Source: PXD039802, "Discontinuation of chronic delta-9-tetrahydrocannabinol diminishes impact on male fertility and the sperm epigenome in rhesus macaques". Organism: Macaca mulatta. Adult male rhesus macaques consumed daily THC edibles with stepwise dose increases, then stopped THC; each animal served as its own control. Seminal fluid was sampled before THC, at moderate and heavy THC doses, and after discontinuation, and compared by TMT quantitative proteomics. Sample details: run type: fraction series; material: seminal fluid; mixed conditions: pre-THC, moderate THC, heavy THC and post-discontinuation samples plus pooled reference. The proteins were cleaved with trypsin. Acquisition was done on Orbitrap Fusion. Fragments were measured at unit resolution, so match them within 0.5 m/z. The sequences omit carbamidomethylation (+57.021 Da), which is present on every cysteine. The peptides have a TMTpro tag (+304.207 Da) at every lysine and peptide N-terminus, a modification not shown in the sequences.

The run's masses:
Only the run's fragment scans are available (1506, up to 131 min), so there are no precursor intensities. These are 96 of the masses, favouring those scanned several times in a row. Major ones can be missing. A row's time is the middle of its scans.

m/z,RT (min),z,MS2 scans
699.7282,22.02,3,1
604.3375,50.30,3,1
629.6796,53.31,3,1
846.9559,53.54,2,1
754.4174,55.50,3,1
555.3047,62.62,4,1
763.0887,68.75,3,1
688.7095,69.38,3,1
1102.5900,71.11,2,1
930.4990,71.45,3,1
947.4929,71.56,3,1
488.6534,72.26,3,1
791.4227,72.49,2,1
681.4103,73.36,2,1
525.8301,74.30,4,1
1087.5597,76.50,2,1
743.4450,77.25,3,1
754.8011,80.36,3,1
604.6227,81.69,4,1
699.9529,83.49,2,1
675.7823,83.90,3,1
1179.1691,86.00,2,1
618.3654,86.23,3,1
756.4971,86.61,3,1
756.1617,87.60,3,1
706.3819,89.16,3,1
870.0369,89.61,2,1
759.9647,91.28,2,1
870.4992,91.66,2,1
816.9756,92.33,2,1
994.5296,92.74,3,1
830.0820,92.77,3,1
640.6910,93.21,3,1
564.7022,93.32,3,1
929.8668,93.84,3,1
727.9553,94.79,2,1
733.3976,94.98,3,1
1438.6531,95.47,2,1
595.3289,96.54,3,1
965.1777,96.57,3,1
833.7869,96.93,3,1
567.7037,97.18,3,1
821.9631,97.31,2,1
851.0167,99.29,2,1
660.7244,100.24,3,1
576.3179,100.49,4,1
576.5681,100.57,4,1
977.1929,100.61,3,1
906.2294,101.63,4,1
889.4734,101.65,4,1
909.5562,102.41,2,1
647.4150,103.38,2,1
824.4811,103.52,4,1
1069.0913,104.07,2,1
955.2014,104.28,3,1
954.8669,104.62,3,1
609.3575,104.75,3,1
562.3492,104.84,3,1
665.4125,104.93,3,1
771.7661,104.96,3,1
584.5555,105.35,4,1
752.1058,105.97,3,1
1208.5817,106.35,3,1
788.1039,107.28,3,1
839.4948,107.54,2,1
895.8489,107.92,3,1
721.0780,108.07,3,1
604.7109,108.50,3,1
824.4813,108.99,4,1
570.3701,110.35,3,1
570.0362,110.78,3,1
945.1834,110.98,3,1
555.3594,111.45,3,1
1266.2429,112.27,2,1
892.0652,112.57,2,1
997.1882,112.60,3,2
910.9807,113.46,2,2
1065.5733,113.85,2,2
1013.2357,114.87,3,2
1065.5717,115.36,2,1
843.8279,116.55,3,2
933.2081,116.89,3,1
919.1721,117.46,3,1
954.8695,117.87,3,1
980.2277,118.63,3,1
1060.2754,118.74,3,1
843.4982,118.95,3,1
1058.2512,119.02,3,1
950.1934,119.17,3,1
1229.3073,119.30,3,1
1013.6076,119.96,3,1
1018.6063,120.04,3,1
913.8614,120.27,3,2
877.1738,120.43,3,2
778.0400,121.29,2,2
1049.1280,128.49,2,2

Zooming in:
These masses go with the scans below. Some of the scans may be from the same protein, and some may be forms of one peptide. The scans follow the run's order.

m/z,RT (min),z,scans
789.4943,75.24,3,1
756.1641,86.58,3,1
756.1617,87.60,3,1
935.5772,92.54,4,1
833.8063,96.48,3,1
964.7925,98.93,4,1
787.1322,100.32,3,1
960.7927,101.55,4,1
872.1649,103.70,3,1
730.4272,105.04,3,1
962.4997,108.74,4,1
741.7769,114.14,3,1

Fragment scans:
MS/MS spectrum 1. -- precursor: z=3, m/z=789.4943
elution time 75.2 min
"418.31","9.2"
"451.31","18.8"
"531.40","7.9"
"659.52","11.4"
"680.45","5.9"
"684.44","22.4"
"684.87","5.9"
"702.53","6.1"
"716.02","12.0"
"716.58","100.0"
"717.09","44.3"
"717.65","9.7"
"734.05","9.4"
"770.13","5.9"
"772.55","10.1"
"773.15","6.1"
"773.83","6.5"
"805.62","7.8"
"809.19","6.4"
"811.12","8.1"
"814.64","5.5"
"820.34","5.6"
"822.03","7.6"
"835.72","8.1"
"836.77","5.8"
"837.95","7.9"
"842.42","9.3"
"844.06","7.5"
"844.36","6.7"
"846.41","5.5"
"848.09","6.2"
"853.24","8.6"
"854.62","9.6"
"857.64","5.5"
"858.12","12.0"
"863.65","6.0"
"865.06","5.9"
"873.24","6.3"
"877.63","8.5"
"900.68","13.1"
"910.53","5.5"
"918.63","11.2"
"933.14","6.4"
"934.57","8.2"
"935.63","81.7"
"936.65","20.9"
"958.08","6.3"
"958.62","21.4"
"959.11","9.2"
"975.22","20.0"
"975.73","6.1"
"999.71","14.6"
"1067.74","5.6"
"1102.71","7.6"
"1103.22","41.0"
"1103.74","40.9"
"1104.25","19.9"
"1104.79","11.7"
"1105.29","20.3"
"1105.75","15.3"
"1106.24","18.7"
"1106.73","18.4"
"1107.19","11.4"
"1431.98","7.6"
Peak labels: 451.31 (y1 +K), 680.45 (y3 +ND), 935.63 (y6 +PSA), 684.44 (y7 2+ +K), 734.05 (y8 2+ +V), 854.62 (y10 2+ +LQ), 918.63 (y11 2+ +Q), 975.22 (y12 2+ +L), 418.31 (b1 +I), 531.40 (b2 +L), 659.52 (b3 +Q), 772.55 (b4 +L), 900.68 (b5 +Q), 999.71 (b6 +V), 1431.98 (b7 +K), 716.58 (b7 2+), 844.06 (b10 2+ +PSA), 958.62 (b12 2+ +ND), 936.65 (y6 isotope)
Best hit: ILQLQVKPSANDK
How sure: very high
Next best: nothing close

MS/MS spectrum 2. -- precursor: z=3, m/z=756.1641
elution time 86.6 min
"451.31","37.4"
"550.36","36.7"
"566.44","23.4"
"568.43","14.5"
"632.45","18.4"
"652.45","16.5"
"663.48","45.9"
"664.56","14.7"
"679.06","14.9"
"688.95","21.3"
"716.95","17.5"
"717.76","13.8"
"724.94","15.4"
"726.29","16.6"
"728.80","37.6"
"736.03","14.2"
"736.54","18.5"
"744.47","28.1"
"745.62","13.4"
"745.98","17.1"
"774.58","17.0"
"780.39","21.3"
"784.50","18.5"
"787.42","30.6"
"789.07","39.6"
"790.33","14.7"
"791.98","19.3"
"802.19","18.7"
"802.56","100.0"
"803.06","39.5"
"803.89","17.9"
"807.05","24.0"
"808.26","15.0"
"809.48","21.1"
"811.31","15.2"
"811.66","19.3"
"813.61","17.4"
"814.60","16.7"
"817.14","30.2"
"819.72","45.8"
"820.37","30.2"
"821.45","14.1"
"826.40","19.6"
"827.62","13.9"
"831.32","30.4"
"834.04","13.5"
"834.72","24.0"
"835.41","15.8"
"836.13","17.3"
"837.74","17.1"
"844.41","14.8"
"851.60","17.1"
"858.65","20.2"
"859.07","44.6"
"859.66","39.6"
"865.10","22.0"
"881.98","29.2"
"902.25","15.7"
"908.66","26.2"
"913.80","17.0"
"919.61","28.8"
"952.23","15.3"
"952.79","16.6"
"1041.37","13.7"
Peak labels: 451.31 (y1 +K), 550.36 (y2 +V), 663.48 (y3 +L), 566.44 (y7 2+), 568.43 (b5 2+), 632.45 (b6 2+ +Q), 688.95 (b7 2+ +L), 745.98 (b8 2+ +N), 802.56 (b9 2+ +L), 859.07 (b10 2+ +L), 908.66 (b11 2+ +V), 664.56 (y3 isotope)
Best hit: KVVAEQLNLLVK
How sure: very high
Next best: nothing close

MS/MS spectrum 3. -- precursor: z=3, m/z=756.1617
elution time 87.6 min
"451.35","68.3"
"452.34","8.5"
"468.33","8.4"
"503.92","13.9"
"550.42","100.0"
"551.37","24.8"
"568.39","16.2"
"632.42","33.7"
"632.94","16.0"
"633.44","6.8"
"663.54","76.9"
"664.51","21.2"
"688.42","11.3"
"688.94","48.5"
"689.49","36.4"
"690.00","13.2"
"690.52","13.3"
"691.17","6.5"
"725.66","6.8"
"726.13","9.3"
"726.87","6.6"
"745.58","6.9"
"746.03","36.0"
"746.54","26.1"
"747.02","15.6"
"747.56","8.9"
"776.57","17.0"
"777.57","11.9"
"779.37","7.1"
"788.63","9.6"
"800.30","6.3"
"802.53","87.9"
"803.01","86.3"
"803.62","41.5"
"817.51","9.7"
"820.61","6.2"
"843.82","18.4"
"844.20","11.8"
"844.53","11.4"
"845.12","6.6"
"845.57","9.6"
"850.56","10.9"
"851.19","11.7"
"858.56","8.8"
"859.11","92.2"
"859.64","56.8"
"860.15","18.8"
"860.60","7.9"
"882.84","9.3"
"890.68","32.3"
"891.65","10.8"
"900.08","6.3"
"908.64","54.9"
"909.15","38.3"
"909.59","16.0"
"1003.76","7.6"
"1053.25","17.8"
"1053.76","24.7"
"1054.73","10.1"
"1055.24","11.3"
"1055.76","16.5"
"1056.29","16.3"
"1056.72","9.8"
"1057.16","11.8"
The same precursor as scan 2. The peaks in common include that scan's b7 2+, b8 2+, b9 2+, b10 2+, b11 2+, y1, y2 and y3.
Peak labels: 451.35 (y1 +K), 550.42 (y2 +V), 663.54 (y3 +L), 776.57 (y4 +L), 890.68 (y5 +N), 1003.76 (y6 +L), 468.33 (b3 2+ +KVV), 503.92 (b4 2+ +A), 568.39 (b5 2+ +E), 632.42 (b6 2+ +Q), 688.94 (b7 2+ +L), 746.03 (b8 2+ +N), 802.53 (b9 2+ +L), 859.11 (b10 2+ +L), 908.64 (b11 2+ +V), 452.34 (y1 isotope), 551.37 (y2 isotope), 664.51 (y3 isotope), 891.65 (y5 isotope)
Best hit: KVVAEQLNLLVK
How sure: very high
Next best: nothing close

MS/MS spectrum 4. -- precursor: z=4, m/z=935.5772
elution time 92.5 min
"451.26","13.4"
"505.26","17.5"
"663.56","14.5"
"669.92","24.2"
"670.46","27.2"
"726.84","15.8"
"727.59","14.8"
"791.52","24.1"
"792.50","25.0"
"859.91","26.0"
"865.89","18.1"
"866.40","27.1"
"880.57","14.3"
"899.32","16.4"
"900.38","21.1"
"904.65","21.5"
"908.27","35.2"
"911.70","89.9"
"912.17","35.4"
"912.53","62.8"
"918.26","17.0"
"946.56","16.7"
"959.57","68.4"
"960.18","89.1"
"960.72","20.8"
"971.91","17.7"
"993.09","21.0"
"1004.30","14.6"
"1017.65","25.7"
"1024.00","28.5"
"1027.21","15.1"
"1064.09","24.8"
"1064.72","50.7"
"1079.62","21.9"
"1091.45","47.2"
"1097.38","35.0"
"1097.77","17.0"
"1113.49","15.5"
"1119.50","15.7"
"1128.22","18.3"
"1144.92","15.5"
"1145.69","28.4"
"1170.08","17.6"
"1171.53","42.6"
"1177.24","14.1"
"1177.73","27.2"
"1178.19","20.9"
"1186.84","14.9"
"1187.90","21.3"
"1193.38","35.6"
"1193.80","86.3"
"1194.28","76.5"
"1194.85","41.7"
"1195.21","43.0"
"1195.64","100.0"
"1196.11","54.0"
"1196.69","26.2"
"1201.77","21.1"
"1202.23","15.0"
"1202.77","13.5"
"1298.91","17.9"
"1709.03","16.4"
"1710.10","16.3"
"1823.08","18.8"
Peak labels: 451.26 (y1 +K), 663.56 (y3 +LV), 911.70 (y11 2+), 1177.73 (y13 2+ +VK), 865.89 (y15 3+ +LQ), 908.27 (y16 3+ +Q), 505.26 (b2 +VT), 791.52 (b5 +TAN), 904.65 (b6 +I), 1017.65 (b7 +L), 1145.69 (b8 +Q), 959.57 (b12 2+), 1201.77 (b17 2+), 1064.09 (b21 3+), 1097.38 (b22 3+ +V)
Best hit: VTTANILQLQVKPSANDKELLVK
How sure: very high
Next best: nothing close

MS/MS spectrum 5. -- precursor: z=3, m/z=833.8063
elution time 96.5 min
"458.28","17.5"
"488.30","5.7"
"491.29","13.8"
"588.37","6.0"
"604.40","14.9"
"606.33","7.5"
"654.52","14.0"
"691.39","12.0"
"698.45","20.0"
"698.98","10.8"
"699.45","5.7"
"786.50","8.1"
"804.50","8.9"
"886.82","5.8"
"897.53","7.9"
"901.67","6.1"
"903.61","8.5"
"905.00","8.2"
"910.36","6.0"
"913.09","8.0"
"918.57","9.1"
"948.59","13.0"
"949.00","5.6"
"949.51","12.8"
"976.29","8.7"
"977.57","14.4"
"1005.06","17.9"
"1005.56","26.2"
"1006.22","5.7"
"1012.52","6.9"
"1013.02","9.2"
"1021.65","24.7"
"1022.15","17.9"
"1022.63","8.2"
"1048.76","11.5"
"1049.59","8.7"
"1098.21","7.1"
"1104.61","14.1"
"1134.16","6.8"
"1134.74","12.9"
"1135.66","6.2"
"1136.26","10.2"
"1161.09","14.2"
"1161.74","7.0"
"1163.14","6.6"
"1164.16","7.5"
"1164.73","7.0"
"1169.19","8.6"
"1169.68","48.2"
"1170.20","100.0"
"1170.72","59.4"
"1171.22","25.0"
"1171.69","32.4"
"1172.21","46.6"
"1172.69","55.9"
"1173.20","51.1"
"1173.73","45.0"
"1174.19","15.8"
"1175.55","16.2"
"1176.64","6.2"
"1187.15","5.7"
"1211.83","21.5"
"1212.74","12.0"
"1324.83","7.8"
Peak labels: 458.28 (y3 +PWR), 977.57 (y5 +SK), 1048.76 (y6 +A), 1211.83 (y7 +Y), 606.33 (y7 2+), 1324.83 (y8 +I), 698.45 (y9 2+ +A), 905.00 (y13 2+), 948.59 (y14 2+ +S), 1005.06 (y15 2+ +L), 491.29 (b1 +W), 604.40 (b2 +L), 691.39 (b3 +S), 804.50 (b4 +I), 918.57 (b5 +N), 488.30 (b6 2+ +G), 1104.61 (b7 +E), 1175.55 (b8 +A), 588.37 (b8 2+), 1021.65 (b13 2+), 1163.14 (b15 2+ +PW), 786.50 (b4-H2O), 1049.59 (y6 isotope), 1176.64 (b8 isotope), 1212.74 (y7 isotope)
Best hit: WLSINGEAIYASKPWR
How sure: very high
Next best: nothing close

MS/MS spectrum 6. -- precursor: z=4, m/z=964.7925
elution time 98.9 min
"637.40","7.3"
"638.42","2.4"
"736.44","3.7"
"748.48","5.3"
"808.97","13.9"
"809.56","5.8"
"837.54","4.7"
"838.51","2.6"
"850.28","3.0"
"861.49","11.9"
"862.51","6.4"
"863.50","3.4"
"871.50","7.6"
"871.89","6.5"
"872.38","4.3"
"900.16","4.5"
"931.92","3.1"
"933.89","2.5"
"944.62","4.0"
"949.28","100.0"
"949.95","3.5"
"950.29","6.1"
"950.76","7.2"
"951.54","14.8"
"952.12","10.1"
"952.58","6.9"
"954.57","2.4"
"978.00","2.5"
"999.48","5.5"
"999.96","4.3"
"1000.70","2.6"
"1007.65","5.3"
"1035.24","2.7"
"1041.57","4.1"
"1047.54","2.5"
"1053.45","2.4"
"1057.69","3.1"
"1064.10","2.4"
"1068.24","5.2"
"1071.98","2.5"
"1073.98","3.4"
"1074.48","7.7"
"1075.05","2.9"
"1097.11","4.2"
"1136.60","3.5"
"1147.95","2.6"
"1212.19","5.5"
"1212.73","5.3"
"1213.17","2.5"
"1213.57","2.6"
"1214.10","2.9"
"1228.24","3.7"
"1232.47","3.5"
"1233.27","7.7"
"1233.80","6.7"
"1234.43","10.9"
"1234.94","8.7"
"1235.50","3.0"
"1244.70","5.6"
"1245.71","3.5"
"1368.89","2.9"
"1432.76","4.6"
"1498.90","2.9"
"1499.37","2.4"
Peak labels: 637.40 (y3 +GEK), 736.44 (y4 +V), 837.54 (y5 +T), 1244.70 (y8 +PFY), 951.54 (y11 2+ +PQK), 1212.73 (y16 2+), 808.97 (y16 3+), 748.48 (b4), 861.49 (b5 +L), 1057.69 (b7 +PV), 1432.76 (b10 +LM(+15.99)D), 638.42 (y3 isotope), 838.51 (y5 isotope), 862.51 (b5 isotope), 1245.71 (y8 isotope)
Best hit: IACVLPVLM(+15.99)DGIQSHPQKPFYTVGEK
How sure: very high
Next best: nothing close

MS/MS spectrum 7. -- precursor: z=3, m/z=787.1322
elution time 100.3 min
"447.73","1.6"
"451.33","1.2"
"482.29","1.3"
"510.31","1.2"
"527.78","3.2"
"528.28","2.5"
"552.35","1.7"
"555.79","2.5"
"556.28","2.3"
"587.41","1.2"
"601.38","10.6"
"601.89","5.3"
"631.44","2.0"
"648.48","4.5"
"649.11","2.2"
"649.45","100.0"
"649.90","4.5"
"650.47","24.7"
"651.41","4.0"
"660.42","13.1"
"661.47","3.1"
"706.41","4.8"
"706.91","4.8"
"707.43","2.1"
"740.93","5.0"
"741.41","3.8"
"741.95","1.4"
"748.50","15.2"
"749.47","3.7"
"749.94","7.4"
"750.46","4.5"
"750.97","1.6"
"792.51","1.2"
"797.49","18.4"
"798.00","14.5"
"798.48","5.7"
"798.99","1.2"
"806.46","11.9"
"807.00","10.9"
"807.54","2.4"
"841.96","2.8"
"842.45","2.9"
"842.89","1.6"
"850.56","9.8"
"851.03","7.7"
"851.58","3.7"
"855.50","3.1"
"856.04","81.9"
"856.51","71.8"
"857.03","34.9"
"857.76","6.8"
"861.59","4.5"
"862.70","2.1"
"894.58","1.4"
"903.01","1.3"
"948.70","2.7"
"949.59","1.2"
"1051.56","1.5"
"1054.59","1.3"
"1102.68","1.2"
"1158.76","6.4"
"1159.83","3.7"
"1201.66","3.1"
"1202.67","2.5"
Peak labels: 649.45 (y3 +PTK), 748.50 (y4 +V), 861.59 (y5 +L), 948.70 (y6 +S), 1158.76 (y8 +PL), 850.56 (y12 2+), 660.42 (b3 +LLE), 894.58 (b5 +PH), 1054.59 (b6 +C), 527.78 (b6 2+), 1201.66 (b7 +F), 601.38 (b7 2+), 649.90 (b8 2+ +P), 706.41 (b9 2+ +L), 749.94 (b10 2+ +S), 806.46 (b11 2+ +L), 856.04 (b12 2+ +V), 631.44 (y3-H2O), 797.49 (b11-H2O 2+), 661.47 (b3 isotope), 749.47 (y4 isotope), 862.70 (y5 isotope), 949.59 (y6 isotope), 1159.83 (y8 isotope), 1202.67 (b7 isotope)
Best hit: LLEPHCFPLSLVPTK
How sure: very high
Next best: nothing close

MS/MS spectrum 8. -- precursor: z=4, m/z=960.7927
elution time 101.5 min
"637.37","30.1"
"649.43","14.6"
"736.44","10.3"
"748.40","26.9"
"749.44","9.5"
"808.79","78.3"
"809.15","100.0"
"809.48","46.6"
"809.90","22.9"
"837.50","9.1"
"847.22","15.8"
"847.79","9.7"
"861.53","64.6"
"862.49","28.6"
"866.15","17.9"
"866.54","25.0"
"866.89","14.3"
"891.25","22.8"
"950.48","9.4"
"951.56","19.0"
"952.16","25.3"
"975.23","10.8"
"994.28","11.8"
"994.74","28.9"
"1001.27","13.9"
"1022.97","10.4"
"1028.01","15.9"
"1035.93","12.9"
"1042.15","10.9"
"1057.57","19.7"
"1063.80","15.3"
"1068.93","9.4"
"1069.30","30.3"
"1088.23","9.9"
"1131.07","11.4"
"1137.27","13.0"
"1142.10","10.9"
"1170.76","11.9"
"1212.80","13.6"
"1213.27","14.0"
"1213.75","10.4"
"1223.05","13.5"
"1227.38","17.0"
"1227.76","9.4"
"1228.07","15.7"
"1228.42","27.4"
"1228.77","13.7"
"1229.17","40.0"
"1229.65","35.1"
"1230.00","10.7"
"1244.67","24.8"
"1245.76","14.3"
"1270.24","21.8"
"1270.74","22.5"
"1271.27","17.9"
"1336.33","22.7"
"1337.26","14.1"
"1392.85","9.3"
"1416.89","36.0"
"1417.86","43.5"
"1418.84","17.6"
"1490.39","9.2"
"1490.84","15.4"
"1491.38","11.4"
Compared with scan 6, the neutral mass is about 16.00 Da lighter. Recurring here: scan 6's b7, y3, y4, y5, y8, y11 2+, y16 2+ and y16 3+. Moved by the same mass: that scan's b10 to 1416.89.
Peak labels: 637.37 (y3 +GEK), 736.44 (y4 +V), 837.50 (y5 +T), 1244.67 (y8 +PFY), 951.56 (y11 2+ +PQK), 1063.80 (y13 2+ +SH), 1212.80 (y16 2+ +GIQ), 809.15 (y16 3+), 1270.24 (y17 2+ +D), 1490.39 (y21 2+), 649.43 (b3 +IAC), 748.40 (b4 +V), 861.53 (b5 +L), 1057.57 (b7 +PV), 1170.76 (b8 +L), 1416.89 (b10 +MD), 749.44 (b4 isotope), 862.49 (b5 isotope), 1245.76 (y8 isotope)
Best hit: IACVLPVLMDGIQSHPQKPFYTVGEK
How sure: very high
Next best: nothing close

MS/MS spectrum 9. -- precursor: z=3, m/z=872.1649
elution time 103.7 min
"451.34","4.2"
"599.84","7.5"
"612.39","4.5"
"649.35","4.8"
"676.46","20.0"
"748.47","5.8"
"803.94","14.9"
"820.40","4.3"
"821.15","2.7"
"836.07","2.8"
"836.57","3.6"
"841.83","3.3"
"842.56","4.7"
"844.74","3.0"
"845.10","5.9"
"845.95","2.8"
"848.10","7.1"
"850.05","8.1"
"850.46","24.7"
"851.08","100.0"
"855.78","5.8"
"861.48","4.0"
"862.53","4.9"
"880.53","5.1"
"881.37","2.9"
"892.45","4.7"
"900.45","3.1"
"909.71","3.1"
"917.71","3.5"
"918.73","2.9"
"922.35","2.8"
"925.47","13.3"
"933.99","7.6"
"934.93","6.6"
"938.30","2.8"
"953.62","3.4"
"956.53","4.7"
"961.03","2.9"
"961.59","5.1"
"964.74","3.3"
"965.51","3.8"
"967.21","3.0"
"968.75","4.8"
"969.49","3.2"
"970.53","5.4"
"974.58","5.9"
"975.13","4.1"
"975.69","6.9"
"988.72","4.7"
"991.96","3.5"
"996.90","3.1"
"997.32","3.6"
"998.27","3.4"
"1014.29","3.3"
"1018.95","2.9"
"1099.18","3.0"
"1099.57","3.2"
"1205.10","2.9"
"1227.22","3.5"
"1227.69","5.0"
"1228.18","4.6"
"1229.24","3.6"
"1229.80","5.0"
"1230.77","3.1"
Compared with scan 8, the neutral mass is about 1225.67 Da lighter. The peaks in common include scan 8's b3, b4 and b5.
Peak labels: 451.34 (y1 +K), 676.46 (y3 +PQ), 900.45 (y5 +SH), 649.35 (b3 +IAC), 748.47 (b4 +V), 861.48 (b5 +L), 925.47 (y14-H2O 2+ or y14-NH3 2+)
Best hit: IACVLPVLMDGIQSHPQK
How sure: very high
Next best: nothing close

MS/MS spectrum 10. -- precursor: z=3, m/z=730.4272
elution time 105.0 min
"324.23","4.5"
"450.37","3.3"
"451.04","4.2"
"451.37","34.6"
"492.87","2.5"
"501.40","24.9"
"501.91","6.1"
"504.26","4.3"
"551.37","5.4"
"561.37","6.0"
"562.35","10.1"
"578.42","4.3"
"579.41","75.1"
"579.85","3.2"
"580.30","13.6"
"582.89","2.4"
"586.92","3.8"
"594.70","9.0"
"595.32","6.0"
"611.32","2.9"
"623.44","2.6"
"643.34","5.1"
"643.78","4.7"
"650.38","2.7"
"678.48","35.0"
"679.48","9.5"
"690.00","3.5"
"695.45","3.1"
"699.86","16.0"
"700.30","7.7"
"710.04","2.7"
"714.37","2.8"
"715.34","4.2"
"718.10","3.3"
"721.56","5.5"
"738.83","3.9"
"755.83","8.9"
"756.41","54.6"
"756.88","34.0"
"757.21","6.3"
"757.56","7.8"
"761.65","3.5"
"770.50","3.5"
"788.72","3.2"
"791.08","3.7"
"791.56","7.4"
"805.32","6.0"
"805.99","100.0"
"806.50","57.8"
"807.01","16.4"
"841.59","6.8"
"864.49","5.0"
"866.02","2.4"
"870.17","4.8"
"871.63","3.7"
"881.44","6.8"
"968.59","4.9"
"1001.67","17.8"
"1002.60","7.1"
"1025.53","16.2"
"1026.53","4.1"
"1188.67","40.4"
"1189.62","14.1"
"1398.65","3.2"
Peak labels: 451.37 (y1 +K), 579.41 (y2 +Q), 678.48 (y3 +V), 791.56 (y4 +L), 1001.67 (y6 +PL), 501.40 (y6 2+), 582.89 (y7 2+ +Y), 611.32 (y8 2+ +G), 695.45 (b3 +IYN), 881.44 (b4 +W), 968.59 (b5 +S), 1025.53 (b6 +G), 1188.67 (b7 +Y), 594.70 (b7 2+), 643.34 (b8 2+ +P), 1398.65 (b9 +L), 699.86 (b9 2+), 756.41 (b10 2+ +L), 805.99 (b11 2+ +V), 870.17 (b12 2+ +Q), 561.37 (y2-H2O), 562.35 (y2-NH3), 864.49 (b4-NH3), 504.26 (b6-H2O 2+), 679.48 (y3 isotope), 1002.60 (y6 isotope), 1026.53 (b6 isotope), 1189.62 (b7 isotope)
Best hit: IYNWSGYPLLVQK
How sure: very high
Next best: nothing close

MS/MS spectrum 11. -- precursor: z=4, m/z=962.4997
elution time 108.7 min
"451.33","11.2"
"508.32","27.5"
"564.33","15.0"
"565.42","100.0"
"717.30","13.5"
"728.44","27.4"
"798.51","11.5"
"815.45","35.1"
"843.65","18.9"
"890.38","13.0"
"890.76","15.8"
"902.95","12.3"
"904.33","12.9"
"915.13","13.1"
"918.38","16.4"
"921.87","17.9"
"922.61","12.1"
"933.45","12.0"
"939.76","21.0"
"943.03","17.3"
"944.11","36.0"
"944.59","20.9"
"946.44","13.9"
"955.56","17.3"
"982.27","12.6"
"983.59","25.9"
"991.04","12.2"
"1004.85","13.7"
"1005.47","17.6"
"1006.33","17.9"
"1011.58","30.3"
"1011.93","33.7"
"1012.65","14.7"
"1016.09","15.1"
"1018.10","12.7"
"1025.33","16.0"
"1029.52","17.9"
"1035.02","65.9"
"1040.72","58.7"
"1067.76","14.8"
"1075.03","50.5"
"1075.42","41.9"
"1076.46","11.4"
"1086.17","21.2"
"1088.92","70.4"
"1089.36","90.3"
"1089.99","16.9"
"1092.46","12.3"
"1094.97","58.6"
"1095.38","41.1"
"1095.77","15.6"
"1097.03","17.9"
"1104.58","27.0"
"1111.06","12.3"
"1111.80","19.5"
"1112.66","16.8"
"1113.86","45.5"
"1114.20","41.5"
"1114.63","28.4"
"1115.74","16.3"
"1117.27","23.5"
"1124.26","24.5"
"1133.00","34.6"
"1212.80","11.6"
Peak labels: nothing assigned
Best hit: no reliable match

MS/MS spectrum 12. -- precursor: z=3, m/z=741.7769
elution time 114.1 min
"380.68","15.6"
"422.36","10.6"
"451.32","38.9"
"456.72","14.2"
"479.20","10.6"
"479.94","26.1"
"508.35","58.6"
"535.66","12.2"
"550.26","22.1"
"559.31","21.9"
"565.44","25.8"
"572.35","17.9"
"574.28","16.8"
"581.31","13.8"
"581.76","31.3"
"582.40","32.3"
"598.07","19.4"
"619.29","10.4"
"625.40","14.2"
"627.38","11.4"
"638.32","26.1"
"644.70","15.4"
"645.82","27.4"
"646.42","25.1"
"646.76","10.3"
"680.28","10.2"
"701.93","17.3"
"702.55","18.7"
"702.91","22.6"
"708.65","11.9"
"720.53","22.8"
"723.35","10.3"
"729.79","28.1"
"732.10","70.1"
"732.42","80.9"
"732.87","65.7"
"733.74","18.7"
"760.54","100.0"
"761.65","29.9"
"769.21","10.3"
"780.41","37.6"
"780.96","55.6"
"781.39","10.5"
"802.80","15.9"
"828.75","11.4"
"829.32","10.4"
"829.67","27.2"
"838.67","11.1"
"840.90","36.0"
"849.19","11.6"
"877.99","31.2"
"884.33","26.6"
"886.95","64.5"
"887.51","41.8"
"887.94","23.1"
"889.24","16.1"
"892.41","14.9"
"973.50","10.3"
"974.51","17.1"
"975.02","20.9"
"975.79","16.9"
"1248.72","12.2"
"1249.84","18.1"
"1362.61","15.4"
Peak labels: 451.32 (y1 +K), 550.26 (y2 +V), 760.54 (y4 +PL), 973.50 (b6), 1248.72 (b9 +AGF), 1362.61 (b10 +N), 732.42 (b11 2+ +T), 780.96 (b12 2+ +P), 886.95 (b14 2+ +LV), 646.42 (y3-NH3), 877.99 (b14-H2O 2+), 761.65 (y4 isotope)
Best hit: IPLDMVAGFNTPLVK
How sure: high
Next best: nothing close

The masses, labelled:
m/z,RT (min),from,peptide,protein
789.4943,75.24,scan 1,ILQLQVKPSANDK,BPIFB1
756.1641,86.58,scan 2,KVVAEQLNLLVK,MPI
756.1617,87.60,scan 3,KVVAEQLNLLVK,MPI
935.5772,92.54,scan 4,VTTANILQLQVKPSANDKELLVK,BPIFB1
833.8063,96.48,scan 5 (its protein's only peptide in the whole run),WLSINGEAIYASKPWR,FUCA1 (rests on one peptide)
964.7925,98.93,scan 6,IACVLPVLM(+15.99)DGIQSHPQKPFYTVGEK,Complement component C7 (A0A1D5Q0A8)
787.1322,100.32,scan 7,LLEPHCFPLSLVPTK,Complement component C7 (A0A1D5Q0A8)
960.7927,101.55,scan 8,IACVLPVLMDGIQSHPQKPFYTVGEK,Complement component C7 (A0A1D5Q0A8)
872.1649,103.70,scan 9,IACVLPVLMDGIQSHPQK,Complement component C7 (A0A1D5Q0A8)
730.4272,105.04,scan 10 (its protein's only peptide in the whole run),IYNWSGYPLLVQK,PLBD1 (rests on one peptide)
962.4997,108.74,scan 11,unknown,-
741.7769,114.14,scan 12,IPLDMVAGFNTPLVK,BPIFB1

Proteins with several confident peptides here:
- Scans 1, 4 and 12: 3 peptides of BPI fold-containing family B member 1 (BPIFB1, A0A5F8A3R2). These scans cover residues 136-173 of its 531 residues.
- Scans 6, 7, 8 and 9: 3 peptides of Complement component C7 (C7, A0A1D5Q0A8). These scans cover residues 567-581 and 641-666 of its 855 residues.